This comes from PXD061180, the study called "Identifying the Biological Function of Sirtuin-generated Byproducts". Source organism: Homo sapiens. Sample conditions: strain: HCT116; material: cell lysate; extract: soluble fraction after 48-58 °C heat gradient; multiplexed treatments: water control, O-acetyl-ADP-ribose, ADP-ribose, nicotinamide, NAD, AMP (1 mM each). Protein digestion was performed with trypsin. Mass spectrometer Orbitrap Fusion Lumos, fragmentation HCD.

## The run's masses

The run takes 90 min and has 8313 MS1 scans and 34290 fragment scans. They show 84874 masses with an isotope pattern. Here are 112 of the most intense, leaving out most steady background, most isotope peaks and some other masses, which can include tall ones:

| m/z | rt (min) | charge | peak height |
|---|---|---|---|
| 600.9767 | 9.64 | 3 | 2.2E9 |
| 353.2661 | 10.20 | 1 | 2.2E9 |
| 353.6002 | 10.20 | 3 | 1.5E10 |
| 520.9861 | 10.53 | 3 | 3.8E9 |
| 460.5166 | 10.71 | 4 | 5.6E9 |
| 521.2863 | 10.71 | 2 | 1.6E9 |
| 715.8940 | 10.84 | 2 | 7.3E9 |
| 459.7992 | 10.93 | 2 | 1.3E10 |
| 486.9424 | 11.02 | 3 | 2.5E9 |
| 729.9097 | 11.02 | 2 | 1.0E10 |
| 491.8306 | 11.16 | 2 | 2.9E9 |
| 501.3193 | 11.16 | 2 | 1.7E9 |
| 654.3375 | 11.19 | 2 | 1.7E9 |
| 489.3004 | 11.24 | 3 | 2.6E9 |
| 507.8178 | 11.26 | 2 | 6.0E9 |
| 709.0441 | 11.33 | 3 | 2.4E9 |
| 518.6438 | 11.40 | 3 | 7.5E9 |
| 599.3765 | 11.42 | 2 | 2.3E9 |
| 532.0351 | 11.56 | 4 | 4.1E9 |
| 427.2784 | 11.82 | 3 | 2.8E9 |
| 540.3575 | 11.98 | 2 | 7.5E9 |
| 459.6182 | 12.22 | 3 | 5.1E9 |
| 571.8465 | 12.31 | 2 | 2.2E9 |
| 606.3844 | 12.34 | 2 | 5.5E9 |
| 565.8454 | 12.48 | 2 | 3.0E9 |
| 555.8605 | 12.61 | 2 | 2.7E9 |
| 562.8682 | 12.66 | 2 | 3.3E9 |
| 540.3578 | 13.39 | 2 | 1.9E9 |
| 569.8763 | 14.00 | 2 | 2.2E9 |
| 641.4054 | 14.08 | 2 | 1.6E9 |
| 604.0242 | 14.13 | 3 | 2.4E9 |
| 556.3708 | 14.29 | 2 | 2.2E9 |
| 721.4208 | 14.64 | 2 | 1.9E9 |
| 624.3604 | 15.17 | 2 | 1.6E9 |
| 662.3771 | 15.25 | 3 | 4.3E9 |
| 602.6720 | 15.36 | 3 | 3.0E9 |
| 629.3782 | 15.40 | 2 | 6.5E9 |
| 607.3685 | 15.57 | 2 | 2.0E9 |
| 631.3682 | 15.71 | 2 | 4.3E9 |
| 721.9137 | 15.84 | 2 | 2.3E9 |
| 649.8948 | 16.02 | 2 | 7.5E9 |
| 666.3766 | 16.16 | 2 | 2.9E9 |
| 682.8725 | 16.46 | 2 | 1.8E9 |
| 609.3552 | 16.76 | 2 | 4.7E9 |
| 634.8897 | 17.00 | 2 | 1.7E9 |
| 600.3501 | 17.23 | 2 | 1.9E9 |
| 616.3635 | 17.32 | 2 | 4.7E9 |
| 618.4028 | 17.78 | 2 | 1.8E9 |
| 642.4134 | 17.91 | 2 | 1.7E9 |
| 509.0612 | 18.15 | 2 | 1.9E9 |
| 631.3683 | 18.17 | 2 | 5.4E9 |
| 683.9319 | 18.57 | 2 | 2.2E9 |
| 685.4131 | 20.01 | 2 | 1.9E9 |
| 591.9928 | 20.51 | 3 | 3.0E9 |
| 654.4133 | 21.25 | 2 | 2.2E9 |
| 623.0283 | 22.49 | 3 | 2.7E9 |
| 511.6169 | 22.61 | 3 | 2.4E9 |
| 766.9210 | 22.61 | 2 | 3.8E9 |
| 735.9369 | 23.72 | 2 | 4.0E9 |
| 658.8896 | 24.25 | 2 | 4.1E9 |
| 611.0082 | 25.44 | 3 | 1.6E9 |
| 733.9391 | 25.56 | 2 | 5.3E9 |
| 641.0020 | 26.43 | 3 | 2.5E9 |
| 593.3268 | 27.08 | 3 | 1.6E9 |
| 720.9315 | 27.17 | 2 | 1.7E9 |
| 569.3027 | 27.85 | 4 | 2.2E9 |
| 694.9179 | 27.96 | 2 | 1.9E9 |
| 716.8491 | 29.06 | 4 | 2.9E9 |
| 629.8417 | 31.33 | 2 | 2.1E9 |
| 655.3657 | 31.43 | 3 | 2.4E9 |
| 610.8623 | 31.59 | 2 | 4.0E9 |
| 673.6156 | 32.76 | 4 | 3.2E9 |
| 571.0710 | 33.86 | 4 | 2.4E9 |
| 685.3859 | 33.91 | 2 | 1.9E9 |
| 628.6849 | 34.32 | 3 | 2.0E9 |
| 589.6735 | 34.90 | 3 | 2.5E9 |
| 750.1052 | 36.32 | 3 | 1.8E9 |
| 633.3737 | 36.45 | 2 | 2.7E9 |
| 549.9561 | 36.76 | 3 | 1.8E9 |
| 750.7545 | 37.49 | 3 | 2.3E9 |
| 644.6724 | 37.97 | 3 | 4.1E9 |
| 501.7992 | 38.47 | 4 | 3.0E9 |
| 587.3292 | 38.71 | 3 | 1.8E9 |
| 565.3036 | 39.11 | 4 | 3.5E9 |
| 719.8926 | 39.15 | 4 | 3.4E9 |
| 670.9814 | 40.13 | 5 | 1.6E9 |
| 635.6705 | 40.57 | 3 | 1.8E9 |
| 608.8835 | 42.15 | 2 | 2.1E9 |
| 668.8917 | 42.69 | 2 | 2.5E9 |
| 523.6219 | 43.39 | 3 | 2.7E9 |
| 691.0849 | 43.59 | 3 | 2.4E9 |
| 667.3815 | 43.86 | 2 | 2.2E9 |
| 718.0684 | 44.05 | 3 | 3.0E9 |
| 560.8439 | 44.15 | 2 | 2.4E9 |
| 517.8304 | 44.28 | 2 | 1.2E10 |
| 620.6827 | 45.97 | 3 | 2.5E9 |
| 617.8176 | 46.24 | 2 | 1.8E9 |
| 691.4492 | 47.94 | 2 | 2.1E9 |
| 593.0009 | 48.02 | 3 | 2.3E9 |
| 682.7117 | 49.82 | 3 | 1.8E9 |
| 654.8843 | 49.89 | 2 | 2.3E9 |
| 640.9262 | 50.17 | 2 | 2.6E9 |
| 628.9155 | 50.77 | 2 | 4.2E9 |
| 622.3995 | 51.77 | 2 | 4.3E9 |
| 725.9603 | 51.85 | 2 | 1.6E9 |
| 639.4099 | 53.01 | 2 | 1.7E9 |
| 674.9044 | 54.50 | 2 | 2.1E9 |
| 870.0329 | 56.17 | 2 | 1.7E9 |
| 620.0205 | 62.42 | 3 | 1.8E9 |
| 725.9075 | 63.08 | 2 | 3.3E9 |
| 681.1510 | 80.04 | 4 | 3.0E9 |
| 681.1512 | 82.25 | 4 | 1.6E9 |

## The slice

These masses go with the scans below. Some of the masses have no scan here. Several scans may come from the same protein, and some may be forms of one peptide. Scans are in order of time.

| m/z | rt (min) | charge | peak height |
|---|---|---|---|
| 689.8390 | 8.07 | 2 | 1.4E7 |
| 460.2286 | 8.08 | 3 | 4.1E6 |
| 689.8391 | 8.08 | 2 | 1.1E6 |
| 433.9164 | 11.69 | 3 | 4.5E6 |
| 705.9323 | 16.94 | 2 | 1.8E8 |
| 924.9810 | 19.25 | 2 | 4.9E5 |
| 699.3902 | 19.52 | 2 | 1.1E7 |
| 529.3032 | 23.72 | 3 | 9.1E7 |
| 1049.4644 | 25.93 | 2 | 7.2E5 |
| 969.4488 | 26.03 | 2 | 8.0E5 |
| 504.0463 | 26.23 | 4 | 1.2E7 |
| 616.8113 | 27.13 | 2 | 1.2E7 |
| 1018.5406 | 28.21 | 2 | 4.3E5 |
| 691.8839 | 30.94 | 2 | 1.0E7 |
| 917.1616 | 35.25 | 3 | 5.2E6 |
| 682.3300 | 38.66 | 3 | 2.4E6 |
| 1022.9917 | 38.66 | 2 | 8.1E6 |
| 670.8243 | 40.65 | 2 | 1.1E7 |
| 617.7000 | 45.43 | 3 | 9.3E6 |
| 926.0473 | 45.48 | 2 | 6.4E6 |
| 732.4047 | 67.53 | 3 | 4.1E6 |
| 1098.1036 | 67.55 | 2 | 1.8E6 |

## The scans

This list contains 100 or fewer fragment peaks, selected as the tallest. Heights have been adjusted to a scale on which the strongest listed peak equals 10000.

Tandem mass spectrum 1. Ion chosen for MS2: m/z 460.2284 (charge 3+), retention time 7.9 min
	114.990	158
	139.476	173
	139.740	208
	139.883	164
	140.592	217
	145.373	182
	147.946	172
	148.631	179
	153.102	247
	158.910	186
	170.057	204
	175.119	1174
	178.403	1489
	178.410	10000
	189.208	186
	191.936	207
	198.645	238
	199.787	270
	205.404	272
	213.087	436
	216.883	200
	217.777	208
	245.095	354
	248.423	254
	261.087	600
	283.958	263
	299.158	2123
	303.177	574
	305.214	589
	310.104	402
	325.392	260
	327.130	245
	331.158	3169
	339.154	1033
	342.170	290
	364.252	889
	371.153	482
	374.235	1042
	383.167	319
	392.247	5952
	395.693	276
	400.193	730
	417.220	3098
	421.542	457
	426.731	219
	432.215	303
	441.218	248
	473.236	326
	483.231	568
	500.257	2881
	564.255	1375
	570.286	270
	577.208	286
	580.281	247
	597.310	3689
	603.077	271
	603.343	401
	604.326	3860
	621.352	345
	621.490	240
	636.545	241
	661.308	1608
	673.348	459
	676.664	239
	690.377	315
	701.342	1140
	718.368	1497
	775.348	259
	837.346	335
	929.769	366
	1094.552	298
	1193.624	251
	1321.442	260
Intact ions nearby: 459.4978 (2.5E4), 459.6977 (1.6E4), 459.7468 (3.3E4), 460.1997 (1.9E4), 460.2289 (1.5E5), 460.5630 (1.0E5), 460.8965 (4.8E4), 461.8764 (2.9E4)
Annotated peaks: 175.12 y1; 303.18 y2; 417.22 y3; 564.26 y4; 661.31 y5; 331.16 y5²⁺; 775.35 y6; 392.25 b1; 604.33 b3; 718.37 b4; 400.19 y3-NH3; 500.26 y4-CH4SO; 597.31 y5-CH4SO; 299.16 y5-CH4SO²⁺; 701.34 b4-NH3; 364.25 a1; 690.38 a4; 213.09 internal PD; 245.10 internal PM(ox); 327.13 internal PDN; 305.21 intact tag
First choice: (tmtpro)-SPDNPM(ox)NQR (99%)

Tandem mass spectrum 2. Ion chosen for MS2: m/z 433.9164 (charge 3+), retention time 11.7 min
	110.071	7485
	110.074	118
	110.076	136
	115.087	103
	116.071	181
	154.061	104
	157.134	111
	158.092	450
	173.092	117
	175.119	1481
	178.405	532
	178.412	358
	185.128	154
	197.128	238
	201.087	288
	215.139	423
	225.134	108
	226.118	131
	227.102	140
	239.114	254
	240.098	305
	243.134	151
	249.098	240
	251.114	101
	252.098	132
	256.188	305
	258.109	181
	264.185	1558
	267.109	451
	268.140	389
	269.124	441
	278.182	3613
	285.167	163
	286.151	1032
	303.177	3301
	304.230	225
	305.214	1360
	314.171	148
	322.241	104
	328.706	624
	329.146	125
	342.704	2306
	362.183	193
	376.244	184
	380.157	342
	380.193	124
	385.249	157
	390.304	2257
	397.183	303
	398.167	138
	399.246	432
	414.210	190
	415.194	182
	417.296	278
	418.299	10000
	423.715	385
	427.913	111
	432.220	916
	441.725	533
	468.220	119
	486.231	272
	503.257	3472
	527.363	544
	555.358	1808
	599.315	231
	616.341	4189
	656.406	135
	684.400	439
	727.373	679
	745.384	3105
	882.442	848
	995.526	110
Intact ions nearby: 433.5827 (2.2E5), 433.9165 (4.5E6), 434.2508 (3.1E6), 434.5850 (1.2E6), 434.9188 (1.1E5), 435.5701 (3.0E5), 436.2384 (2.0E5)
Annotated peaks: 175.12 y1; 303.18 y2; 432.22 y3; 503.26 y4; 616.34 y5; 745.38 y6; 882.44 y7; 441.73 y7²⁺; 418.30 b1; 555.36 b2; 278.18 b2²⁺; 684.40 b3; 342.70 b3²⁺; 399.25 b4²⁺; 158.09 y1-NH3; 285.17 y2-H2O; 286.15 y2-NH3; 414.21 y3-H2O; 415.19 y3-NH3; 486.23 y4-NH3; 599.32 y5-NH3; 727.37 y6-H2O; 390.30 a1; 527.36 a2; 656.41 a3; 427.91 prec-H2O³⁺; 157.13 internal LA-CO; 173.09 internal AE-CO; 185.13 internal LA; 201.09 internal AE; 215.14 internal EL-CO; 239.11 internal HE-CO; 240.10 internal EQ-H2O; 243.13 internal EL; 249.10 internal HE-H2O; 258.11 internal EQ; 267.11 internal HE; 314.17 internal ELA; 329.15 internal AEQ; 362.18 internal HEL-H2O; 380.19 internal HEL; 110.07 imm. H; 305.21 intact tag
First choice: (tmtpro)-LHELAEQR (99%)

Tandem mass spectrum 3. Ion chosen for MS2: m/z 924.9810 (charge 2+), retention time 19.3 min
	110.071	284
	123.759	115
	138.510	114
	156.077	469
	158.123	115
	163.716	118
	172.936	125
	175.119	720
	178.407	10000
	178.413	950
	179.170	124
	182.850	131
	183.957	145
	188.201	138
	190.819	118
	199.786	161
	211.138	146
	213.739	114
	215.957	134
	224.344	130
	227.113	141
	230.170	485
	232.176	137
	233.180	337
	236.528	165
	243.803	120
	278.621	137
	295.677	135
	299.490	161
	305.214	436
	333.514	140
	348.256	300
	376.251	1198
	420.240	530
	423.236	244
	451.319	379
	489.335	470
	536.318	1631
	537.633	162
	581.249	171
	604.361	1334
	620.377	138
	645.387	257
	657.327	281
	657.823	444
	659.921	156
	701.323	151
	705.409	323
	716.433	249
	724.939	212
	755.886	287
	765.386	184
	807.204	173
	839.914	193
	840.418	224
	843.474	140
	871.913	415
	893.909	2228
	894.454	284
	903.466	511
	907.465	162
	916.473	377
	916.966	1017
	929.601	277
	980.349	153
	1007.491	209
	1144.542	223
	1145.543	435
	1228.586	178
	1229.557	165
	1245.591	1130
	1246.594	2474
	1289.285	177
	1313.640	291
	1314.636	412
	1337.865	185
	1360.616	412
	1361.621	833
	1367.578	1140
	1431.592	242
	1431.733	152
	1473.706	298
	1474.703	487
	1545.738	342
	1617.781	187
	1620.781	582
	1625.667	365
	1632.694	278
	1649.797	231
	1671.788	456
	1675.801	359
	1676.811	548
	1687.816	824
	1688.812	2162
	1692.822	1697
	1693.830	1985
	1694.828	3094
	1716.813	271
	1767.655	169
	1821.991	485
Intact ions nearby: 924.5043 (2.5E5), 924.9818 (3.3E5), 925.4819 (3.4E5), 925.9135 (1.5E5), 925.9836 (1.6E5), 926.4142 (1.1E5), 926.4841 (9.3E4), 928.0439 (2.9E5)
Annotated peaks: 175.12 y1; 423.24 y3; 536.32 y4; 765.39 y6; 1007.49 y8; 1144.54 y9; 1245.59 y10; 1360.62 y11; 1473.71 y12; 376.25 b1; 489.34 b2; 604.36 b3; 705.41 b4; 1313.64 b9; 657.33 b9²⁺; 348.26 a1; 916.47 prec-NH3²⁺; 110.07 imm. H; 305.21 intact tag; 657.82 b9²⁺ 13C; 1314.64 b9 13C; 1474.70 y12 13C
First choice: (tmtpro)-AIDTHNQNDLTFR (99%)

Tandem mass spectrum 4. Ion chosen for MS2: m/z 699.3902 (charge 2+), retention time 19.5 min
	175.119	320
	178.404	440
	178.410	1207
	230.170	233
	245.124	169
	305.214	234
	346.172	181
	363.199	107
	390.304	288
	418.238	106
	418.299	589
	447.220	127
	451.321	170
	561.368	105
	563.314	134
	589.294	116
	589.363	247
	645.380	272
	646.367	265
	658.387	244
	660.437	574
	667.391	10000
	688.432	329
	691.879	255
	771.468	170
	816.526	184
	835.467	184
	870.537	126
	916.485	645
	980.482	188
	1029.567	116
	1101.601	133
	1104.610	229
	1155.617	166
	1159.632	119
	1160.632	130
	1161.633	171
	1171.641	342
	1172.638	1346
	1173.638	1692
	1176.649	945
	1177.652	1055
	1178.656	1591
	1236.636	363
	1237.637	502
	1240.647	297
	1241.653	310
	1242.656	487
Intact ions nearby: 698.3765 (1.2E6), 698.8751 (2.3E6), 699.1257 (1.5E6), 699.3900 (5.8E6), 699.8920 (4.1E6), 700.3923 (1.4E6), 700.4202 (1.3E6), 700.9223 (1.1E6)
Annotated peaks: 175.12 y1; 363.20 y3; 563.31 y5; 980.48 y9; 418.30 b1; 589.36 b3; 688.43 b4; 835.47 b5; 245.12 y2-NH3; 346.17 y3-NH3; 447.22 y4-NH3; 916.49 y9-CH4SO; 771.47 b5-CH4SO; 870.54 b6-CH4SO; 390.30 a1; 561.37 a3; 660.44 a4; 667.39 prec-CH4SO²⁺; 305.21 intact tag
First choice: (tmtpro)-IGNVM(ox)VTTSR (90%)

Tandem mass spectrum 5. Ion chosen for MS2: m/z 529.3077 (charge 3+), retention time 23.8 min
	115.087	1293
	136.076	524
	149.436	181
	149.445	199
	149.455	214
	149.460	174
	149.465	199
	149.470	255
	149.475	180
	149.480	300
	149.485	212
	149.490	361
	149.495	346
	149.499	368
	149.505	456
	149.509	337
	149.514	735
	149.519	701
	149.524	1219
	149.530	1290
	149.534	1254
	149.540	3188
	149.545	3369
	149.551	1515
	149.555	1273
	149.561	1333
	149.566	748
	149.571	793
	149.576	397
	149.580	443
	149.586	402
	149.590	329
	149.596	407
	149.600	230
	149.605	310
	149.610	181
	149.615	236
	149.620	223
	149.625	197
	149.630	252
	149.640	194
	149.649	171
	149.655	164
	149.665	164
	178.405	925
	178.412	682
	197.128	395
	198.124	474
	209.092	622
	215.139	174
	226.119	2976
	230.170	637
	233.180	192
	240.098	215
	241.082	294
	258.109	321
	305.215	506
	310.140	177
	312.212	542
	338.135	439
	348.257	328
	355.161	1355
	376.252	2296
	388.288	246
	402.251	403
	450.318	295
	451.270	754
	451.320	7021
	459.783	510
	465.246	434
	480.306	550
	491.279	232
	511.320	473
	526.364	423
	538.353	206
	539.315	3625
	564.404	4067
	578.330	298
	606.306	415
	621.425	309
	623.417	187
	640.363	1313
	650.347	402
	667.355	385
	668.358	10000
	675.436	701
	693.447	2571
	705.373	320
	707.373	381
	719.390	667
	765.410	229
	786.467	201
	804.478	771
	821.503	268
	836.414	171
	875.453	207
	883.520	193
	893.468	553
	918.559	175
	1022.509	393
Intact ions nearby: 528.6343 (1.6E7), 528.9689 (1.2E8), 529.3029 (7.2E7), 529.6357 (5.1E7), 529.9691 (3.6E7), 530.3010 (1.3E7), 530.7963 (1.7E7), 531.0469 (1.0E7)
Annotated peaks: 451.32 y1; 564.40 y2; 693.45 y3; 821.50 y4; 918.56 y5; 459.78 y5²⁺; 376.25 b1; 539.32 b2; 668.36 b3; 765.41 b4; 893.47 b5; 1022.51 b6; 675.44 y3-H2O; 804.48 y4-NH3; 402.25 y4-H2O²⁺; 451.27 y5-NH3²⁺; 650.35 b3-H2O; 875.45 b5-H2O; 348.26 a1; 511.32 a2; 640.36 a3; 198.12 internal PQ-CO; 226.12 internal PQ; 240.10 internal QE-H2O; 258.11 internal QE; 355.16 internal EPQ; 136.08 imm. Y; 305.22 intact tag
First choice: (tmtpro)-AYEPQELK(tmtpro) (99%)

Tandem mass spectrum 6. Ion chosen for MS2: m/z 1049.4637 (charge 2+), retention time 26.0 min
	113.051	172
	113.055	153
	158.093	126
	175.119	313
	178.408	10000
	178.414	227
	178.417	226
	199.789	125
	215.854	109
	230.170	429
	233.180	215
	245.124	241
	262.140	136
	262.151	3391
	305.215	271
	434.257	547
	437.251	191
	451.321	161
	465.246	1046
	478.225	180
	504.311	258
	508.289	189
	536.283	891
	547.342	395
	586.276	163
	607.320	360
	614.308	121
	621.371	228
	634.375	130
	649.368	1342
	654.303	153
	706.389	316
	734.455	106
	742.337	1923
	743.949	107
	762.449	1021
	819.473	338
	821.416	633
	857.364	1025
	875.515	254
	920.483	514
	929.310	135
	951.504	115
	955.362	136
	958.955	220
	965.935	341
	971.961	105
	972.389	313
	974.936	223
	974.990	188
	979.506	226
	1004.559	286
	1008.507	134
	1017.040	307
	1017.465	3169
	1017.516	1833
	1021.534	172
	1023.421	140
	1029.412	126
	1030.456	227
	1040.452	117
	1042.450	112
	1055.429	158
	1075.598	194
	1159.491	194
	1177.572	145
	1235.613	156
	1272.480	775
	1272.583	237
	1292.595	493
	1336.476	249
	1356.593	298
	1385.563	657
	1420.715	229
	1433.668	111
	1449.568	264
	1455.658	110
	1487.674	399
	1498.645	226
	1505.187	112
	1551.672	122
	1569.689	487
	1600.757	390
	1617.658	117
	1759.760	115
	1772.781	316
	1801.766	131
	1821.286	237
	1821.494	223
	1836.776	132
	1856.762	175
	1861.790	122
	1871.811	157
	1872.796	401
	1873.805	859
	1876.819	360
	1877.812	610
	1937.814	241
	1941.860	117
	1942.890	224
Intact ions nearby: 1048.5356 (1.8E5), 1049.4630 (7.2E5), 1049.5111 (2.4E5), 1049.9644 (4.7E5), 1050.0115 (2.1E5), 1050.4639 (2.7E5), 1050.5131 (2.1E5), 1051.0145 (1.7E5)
Annotated peaks: 175.12 y1; 262.15 y2; 478.23 y4; 742.34 y6; 857.36 y7; 972.39 y8; 1336.48 y11; 1449.57 y12; 465.25 b1; 536.28 b2; 649.37 b3; 762.45 b4; 819.47 b5; 979.51 b6; 1356.59 b9; 1836.78 b13; 158.09 y1-NH3; 245.12 y2-NH3; 955.36 y8-NH3; 1055.43 y9-CH4SO; 1272.48 y11-CH4SO; 1385.56 y12-CH4SO; 1498.65 y13-CH4SO; 1569.69 y14-CH4SO; 1177.57 b8-CH4SO; 1292.60 b9-CH4SO; 1455.66 b10-CH4SO; 1772.78 b13-CH4SO; 437.25 a1; 508.29 a2; 621.37 a3; 734.46 a4; 951.50 a6; 1017.47 prec-CH4SO²⁺; 1040.45 prec-H2O²⁺; 305.22 intact tag
First choice: (tmtpro)-C(cam)ALLGC(cam)M(ox)DDYTTDSR (99%)

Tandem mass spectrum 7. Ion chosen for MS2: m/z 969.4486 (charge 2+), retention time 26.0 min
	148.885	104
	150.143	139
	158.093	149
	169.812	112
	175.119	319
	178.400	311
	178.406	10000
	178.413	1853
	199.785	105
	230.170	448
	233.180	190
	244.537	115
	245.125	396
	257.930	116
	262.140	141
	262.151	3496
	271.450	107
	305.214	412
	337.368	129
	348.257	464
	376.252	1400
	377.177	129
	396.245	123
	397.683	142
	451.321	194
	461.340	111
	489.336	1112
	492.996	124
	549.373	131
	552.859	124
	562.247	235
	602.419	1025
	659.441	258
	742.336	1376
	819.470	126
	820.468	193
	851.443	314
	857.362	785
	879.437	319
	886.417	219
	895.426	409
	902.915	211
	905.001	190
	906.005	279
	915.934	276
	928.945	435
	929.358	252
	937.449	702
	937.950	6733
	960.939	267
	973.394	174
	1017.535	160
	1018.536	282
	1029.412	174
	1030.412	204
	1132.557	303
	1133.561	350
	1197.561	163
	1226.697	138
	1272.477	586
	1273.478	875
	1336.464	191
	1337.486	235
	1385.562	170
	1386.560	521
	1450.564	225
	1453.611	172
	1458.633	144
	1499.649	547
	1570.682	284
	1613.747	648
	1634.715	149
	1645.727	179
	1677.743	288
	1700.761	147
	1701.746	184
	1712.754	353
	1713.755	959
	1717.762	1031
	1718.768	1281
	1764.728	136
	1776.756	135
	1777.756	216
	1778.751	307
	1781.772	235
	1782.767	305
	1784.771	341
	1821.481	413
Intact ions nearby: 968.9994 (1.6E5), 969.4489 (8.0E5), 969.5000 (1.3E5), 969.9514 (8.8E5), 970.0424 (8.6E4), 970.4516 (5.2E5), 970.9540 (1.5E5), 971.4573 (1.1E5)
Against scan 6, the neutral mass is about 160.03 Da lighter. Shared peaks include that scan's y1, y2, y6 and y7. Moved by the same mass: that scan's b2 to 376.25 (b1 here), b3 to 489.34 (b2 here), b4 to 602.42 (b3 here), b5 to 659.44 (b4 here), b6 to 819.47 (b5 here).
Annotated peaks: 175.12 y1; 262.15 y2; 377.18 y3; 742.34 y6; 857.36 y7; 376.25 b1; 489.34 b2; 602.42 b3; 659.44 b4; 819.47 b5; 158.09 y1-NH3; 245.13 y2-NH3; 562.25 y5-NH3; 1272.48 y11-CH4SO; 1385.56 y12-CH4SO; 1017.54 b7-CH4SO; 1132.56 b8-CH4SO; 348.26 a1; 461.34 a2; 937.45 prec-CH4SO²⁺; 960.94 prec-NH3²⁺; 305.21 intact tag; 1133.56 b8-CH4SO 13C; 1273.48 y11-CH4SO 13C
First choice: (tmtpro)-ALLGC(cam)M(ox)DDYTTDSR (99%)

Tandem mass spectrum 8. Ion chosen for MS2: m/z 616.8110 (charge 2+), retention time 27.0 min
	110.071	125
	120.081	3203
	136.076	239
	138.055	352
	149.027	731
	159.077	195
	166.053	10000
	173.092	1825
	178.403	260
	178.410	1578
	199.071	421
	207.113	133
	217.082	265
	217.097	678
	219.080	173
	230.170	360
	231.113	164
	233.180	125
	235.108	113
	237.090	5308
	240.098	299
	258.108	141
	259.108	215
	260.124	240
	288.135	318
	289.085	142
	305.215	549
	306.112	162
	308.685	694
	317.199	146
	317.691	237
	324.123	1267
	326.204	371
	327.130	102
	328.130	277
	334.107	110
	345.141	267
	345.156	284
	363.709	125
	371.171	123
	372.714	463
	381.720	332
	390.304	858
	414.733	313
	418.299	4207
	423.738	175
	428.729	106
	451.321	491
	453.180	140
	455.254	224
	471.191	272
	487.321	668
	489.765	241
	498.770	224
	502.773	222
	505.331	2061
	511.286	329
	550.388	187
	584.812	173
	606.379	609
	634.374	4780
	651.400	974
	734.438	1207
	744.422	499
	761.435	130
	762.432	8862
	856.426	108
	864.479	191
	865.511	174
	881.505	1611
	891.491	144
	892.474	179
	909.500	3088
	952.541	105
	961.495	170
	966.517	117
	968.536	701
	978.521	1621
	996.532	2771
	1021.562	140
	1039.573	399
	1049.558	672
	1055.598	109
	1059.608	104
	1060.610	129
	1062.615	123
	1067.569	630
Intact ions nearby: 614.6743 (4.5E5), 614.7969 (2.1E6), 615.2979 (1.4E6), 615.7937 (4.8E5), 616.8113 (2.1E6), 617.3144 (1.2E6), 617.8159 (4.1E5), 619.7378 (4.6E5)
Annotated peaks: 166.05 y1; 237.09 y2; 324.12 y3; 471.19 y4; 418.30 b1; 505.33 b2; 634.37 b3; 762.43 b4; 909.50 b5; 996.53 b6; 1067.57 b7; 173.09 y2-CH4SO; 219.08 y2-H2O; 260.12 y3-CH4SO; 306.11 y3-H2O; 453.18 y4-H2O; 487.32 b2-H2O; 744.42 b4-H2O; 891.49 b5-H2O; 892.47 b5-NH3; 978.52 b6-H2O; 1049.56 b7-H2O; 390.30 a1; 606.38 a3; 734.44 a4; 881.51 a5; 968.54 a6; 1039.57 a7; 584.81 prec-CH4SO²⁺; 159.08 internal SA; 199.07 internal SE-H2O; 207.11 internal FS-CO; 217.08 internal SE; 217.10 internal FS-H2O; 235.11 internal FS; 240.10 internal EQ-H2O; 258.11 internal EQ; 327.13 internal SEQ-H2O; 345.14 internal SEQ; 120.08 imm. F; 305.22 intact tag
First choice: (tmtpro)-ISEQFSAM(ox) (99%)

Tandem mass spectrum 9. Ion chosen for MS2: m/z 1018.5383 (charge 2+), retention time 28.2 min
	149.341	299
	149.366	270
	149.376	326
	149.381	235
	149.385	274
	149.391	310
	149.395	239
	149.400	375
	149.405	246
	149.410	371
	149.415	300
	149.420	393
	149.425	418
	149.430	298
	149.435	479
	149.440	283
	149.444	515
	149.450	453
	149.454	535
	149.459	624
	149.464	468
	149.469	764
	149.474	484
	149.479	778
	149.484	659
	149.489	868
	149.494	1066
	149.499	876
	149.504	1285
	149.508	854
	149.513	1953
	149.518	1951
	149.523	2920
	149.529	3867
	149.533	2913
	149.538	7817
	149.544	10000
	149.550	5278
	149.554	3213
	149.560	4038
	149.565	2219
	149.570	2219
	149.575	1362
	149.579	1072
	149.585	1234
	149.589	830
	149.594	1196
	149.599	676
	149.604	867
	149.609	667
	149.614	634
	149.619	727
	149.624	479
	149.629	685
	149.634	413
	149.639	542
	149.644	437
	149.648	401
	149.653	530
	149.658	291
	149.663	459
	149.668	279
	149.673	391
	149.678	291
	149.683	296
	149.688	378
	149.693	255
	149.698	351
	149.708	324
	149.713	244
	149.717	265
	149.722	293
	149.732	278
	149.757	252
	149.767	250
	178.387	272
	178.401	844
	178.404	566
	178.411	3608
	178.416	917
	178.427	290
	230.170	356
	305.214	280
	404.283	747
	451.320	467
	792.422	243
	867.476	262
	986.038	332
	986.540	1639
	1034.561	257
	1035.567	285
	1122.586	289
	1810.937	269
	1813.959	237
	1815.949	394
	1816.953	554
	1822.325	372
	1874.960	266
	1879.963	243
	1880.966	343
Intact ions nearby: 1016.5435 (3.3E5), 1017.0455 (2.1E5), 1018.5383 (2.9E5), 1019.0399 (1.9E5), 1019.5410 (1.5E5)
Annotated peaks: none
First choice: no peptide assigned

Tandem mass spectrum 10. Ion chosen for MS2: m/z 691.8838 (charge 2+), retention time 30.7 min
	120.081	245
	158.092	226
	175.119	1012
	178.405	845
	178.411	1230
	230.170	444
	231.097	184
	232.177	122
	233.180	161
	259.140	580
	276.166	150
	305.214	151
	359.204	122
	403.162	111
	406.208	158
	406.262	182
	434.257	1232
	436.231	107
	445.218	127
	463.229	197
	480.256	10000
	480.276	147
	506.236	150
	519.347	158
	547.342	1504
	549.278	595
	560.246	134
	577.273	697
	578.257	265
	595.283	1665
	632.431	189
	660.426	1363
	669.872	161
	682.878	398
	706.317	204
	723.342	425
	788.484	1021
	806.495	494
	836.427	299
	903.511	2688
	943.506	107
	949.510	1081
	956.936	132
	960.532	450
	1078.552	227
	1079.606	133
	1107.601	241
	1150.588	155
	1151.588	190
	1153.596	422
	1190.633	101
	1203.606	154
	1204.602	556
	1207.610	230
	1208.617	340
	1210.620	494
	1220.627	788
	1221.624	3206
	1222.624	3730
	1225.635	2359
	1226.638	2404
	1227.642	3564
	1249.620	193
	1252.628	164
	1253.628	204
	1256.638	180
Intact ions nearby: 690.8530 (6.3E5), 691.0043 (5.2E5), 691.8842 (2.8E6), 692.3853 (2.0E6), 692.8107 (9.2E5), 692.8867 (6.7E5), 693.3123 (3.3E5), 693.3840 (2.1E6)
Annotated peaks: 175.12 y1; 276.17 y2; 480.26 y4; 595.28 y5; 723.34 y6; 836.43 y7; 949.51 y8; 434.26 b1; 547.34 b2; 660.43 b3; 788.48 b4; 903.51 b5; 960.53 b6; 1107.60 b7; 158.09 y1-NH3; 259.14 y2-NH3; 406.21 y3-NH3; 463.23 y4-NH3; 577.27 y5-H2O; 578.26 y5-NH3; 706.32 y6-NH3; 943.51 b6-NH3; 1190.63 b8-H2O; 406.26 a1; 519.35 a2; 632.43 a3; 1079.61 a7; 682.88 prec-H2O²⁺; 120.08 imm. F; 305.21 intact tag
First choice: (tmtpro)-ELIQN(deam)GFTR (99%)

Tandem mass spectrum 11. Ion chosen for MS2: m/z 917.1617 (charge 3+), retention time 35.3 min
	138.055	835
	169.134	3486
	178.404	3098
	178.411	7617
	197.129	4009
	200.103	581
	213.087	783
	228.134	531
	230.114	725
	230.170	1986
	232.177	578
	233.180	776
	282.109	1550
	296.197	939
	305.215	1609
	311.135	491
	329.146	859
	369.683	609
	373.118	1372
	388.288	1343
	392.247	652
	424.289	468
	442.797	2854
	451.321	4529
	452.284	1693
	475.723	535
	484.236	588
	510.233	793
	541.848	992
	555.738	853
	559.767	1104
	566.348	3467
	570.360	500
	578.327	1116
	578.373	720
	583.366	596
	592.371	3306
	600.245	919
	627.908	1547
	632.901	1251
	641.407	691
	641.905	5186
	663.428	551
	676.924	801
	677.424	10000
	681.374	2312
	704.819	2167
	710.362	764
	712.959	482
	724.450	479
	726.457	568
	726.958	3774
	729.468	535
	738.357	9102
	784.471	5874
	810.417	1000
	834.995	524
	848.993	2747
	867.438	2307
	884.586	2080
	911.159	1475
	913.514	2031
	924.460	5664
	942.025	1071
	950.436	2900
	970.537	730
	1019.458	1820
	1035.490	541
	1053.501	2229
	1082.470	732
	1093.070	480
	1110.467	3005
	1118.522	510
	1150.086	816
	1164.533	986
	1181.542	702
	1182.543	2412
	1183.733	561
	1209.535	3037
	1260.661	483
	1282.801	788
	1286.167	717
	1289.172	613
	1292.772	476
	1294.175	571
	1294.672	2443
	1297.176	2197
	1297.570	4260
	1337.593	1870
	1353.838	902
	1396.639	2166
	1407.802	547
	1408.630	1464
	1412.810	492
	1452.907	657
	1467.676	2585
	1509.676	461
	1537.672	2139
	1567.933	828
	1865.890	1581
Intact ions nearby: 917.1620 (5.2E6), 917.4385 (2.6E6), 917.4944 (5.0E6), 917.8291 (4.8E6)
Annotated peaks: 451.32 y1; 566.35 y2; 681.37 y3; 810.42 y4; 867.44 y5; 924.46 y6; 1053.50 y7; 1182.54 y8; 1297.57 y9; 1396.64 y10; 1467.68 y11; 1865.89 y15; 452.28 b1; 884.59 b2; 442.80 b2²⁺; 541.85 b4²⁺; 1183.73 b5; 592.37 b5²⁺; 1282.80 b6; 641.91 b6²⁺; 1353.84 b7; 677.42 b7²⁺; 1452.91 b8; 726.96 b8²⁺; 1567.93 b9; 784.47 b9²⁺; 848.99 b10²⁺; 913.51 b11²⁺; 942.03 b12²⁺; 970.54 b13²⁺; 1150.09 b16²⁺; 1035.49 y7-H2O; 1164.53 y8-H2O; 583.37 b5-H2O²⁺; 632.90 b6-H2O²⁺; 424.29 a1; 911.16 prec-H2O³⁺; 305.22 intact tag
First choice: (tmtpro)-FK(tmtpro)PTTVAVDEEGGEDDK(tmtpro) (99%)

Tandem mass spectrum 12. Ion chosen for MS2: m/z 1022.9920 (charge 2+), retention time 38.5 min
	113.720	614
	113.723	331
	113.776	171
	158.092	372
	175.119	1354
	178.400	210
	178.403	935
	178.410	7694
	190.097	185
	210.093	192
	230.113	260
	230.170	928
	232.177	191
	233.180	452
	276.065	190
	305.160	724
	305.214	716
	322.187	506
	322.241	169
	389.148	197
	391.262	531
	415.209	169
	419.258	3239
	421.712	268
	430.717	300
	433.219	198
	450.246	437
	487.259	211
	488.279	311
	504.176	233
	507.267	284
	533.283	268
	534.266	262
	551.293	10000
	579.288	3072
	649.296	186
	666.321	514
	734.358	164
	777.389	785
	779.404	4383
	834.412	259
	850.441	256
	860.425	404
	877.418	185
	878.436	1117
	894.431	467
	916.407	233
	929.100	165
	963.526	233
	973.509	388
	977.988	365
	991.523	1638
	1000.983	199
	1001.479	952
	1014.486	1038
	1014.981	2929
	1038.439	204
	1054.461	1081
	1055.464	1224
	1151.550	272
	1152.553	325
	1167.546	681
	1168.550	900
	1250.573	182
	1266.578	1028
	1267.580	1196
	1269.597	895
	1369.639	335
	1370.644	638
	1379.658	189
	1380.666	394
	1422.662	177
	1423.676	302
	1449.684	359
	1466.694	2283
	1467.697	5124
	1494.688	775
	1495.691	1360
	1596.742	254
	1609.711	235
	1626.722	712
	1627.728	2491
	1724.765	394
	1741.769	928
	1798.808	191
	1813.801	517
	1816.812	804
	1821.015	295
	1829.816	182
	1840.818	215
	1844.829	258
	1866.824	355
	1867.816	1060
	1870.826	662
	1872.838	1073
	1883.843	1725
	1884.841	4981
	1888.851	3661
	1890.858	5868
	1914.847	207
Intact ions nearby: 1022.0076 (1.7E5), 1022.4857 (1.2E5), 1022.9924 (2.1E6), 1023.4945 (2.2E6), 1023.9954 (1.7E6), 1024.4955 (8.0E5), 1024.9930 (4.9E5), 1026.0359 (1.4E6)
Annotated peaks: 175.12 y1; 322.19 y2; 450.25 y3; 551.29 y4; 666.32 y5; 779.40 y6; 894.43 y7; 1054.46 y8; 1167.55 y9; 1369.64 y11; 1466.69 y12; 1626.72 y13; 419.26 b1; 579.29 b2; 777.39 b4; 878.44 b5; 991.52 b6; 1151.55 b7; 1266.58 b8; 1379.66 b9; 1494.69 b10; 158.09 y1-NH3; 305.16 y2-NH3; 433.22 y3-NH3; 533.28 y4-H2O; 534.27 y4-NH3; 649.30 y5-NH3; 1250.57 y10-H2O; 1609.71 y13-NH3; 860.43 b5-H2O; 973.51 b6-H2O; 391.26 a1; 850.44 a5; 963.53 a6; 1014.49 prec-NH3²⁺; 230.11 internal TQ; 276.07 internal C(cam)D; 389.15 internal IC(cam)D; 504.18 internal C(cam)DLD; 305.21 intact tag; 1055.46 y8 13C; 1152.55 b7 13C; 1168.55 y9 13C; 1267.58 b8 13C; 1495.69 b10 13C
First choice: (tmtpro)-NC(cam)PTTIC(cam)DLDTQFR (99%)

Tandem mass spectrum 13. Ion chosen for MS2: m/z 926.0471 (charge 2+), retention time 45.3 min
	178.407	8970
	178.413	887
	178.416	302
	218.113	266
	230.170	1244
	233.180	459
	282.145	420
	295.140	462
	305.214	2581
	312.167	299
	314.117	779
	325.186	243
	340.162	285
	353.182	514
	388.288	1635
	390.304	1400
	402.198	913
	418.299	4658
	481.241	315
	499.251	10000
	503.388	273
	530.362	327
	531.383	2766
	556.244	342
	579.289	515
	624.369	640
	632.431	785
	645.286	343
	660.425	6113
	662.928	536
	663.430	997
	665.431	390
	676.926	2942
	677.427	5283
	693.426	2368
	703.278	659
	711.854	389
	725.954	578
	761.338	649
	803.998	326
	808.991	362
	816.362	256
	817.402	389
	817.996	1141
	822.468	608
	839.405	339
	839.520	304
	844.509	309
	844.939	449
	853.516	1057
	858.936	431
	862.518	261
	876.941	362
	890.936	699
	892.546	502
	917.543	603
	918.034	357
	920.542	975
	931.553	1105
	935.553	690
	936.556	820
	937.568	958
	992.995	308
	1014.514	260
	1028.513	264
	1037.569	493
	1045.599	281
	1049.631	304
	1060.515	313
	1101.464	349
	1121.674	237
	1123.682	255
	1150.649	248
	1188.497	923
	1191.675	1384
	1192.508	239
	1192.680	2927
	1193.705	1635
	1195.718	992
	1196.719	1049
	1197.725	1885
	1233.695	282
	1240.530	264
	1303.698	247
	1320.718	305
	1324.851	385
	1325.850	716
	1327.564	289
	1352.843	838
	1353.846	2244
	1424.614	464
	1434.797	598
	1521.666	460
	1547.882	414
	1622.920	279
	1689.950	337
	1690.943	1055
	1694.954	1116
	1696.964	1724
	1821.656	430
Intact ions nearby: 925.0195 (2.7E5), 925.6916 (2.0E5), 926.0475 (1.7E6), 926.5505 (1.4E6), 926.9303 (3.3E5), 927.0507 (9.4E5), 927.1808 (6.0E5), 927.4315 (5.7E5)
Annotated peaks: 218.11 y2; 402.20 y4; 499.25 y5; 931.55 y6; 1191.68 y8; 1320.72 y9; 418.30 b1; 531.38 b2; 660.43 b3; 920.54 b5; 1352.84 b6; 676.93 b6²⁺; 481.24 y5-H2O; 1303.70 y9-NH3; 390.30 a1; 503.39 a2; 632.43 a3; 892.55 a5; 1324.85 a6; 917.54 prec-NH3²⁺; 282.15 internal PPS; 353.18 internal PPSA; 693.43 internal PYK(tmtpro); 822.47 internal EPYK(tmtpro); 305.21 intact tag
First choice: (tmtpro)-LLEPYK(tmtpro)PPSAQ (99%)

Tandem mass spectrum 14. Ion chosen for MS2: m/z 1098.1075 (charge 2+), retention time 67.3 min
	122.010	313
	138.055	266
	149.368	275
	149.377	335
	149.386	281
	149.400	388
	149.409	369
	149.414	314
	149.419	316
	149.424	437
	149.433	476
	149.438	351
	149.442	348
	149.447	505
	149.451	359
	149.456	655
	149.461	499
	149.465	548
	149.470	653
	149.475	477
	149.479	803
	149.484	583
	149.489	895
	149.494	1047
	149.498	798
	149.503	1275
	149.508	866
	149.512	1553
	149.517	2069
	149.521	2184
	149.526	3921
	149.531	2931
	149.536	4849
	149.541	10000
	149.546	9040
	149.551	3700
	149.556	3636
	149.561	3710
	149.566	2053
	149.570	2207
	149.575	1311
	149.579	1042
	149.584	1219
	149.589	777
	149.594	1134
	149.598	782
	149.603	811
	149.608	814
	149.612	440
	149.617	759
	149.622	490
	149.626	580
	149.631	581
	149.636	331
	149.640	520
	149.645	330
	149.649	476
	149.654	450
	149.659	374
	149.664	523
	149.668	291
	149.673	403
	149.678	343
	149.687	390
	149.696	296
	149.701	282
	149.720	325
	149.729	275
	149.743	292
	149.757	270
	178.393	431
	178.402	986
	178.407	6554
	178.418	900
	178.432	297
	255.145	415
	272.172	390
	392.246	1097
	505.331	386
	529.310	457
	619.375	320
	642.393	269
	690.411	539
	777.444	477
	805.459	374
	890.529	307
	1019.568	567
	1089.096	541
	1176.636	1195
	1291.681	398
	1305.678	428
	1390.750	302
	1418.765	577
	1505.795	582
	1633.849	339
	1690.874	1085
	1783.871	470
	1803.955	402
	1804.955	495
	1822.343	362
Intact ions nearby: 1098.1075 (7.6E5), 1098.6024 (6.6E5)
Annotated peaks: 272.17 y2; 529.31 y5; 642.39 y6; 805.46 y7; 1176.64 y11; 1305.68 y12; 1418.77 y13; 1505.80 y14; 1633.85 y16; 1690.87 y17; 1803.96 y18; 392.25 b1; 505.33 b2; 619.38 b4; 690.41 b5; 777.44 b6; 890.53 b7; 1019.57 b8; 1291.68 b11; 1390.75 b12; 255.15 y2-NH3; 1089.10 prec-H2O²⁺; 1804.96 y18 13C
First choice: (tmtpro)-SLGGASLEGSQVYLGLSPR (90%)

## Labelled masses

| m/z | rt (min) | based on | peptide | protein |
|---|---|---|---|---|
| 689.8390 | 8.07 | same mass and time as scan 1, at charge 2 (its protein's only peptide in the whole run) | (tmtpro)-SPDNPM(ox)NQR | CCDC124 (rests on one peptide) |
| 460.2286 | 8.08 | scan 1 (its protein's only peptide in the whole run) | (tmtpro)-SPDNPM(ox)NQR | CCDC124 (rests on one peptide) |
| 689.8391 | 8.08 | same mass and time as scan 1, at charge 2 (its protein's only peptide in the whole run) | (tmtpro)-SPDNPM(ox)NQR | CCDC124 (rests on one peptide) |
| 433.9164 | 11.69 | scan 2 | (tmtpro)-LHELAEQR | GPATCH8 |
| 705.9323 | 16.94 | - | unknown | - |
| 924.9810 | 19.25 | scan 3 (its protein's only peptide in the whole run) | (tmtpro)-AIDTHNQNDLTFR | THUMPD2 (rests on one peptide) |
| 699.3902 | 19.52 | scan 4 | (tmtpro)-IGNVM(ox)VTTSR | AVL9 |
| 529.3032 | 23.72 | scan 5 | (tmtpro)-AYEPQELK(tmtpro) | TBCD |
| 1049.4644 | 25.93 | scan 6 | (tmtpro)-C(cam)ALLGC(cam)M(ox)DDYTTDSR | TBCD |
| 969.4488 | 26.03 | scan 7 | (tmtpro)-ALLGC(cam)M(ox)DDYTTDSR | TBCD |
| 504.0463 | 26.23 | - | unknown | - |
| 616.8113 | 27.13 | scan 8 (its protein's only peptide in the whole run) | (tmtpro)-ISEQFSAM(ox) | TUBB6 (rests on one peptide) |
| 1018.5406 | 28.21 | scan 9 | unknown | - |
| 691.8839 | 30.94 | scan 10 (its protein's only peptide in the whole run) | (tmtpro)-ELIQN(deam)GFTR | CACUL1 (rests on one peptide) |
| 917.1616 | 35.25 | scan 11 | (tmtpro)-FK(tmtpro)PTTVAVDEEGGEDDK(tmtpro) | GPATCH8 |
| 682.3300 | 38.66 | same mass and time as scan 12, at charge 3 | (tmtpro)-NC(cam)PTTIC(cam)DLDTQFR | SORL1 |
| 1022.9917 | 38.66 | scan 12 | (tmtpro)-NC(cam)PTTIC(cam)DLDTQFR | SORL1 |
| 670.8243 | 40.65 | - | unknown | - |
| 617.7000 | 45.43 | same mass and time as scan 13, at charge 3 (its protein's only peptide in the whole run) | (tmtpro)-LLEPYK(tmtpro)PPSAQ | GET3 (rests on one peptide) |
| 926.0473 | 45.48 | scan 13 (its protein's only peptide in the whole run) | (tmtpro)-LLEPYK(tmtpro)PPSAQ | GET3 (rests on one peptide) |
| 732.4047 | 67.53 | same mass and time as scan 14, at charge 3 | (tmtpro)-SLGGASLEGSQVYLGLSPR | AVL9 |
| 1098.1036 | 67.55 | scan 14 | (tmtpro)-SLGGASLEGSQVYLGLSPR | AVL9 |

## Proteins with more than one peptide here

- Scans 2 and 11: 2 peptides of G patch domain-containing protein 8 (GPATCH8, Q9UKJ3). These scans cover residues 196-203 and 216-232 of its 1502 residues.
- Scans 4 and 14: 2 peptides of Late secretory pathway protein AVL9 homolog (AVL9, Q8NBF6). These scans cover residues 163-181 and 592-601 of its 648 residues.
- Scans 5, 6 and 7: 3 peptides of Tubulin-specific chaperone D (TBCD, Q9BTW9). These scans cover residues 477-484 and 850-864 of its 1192 residues.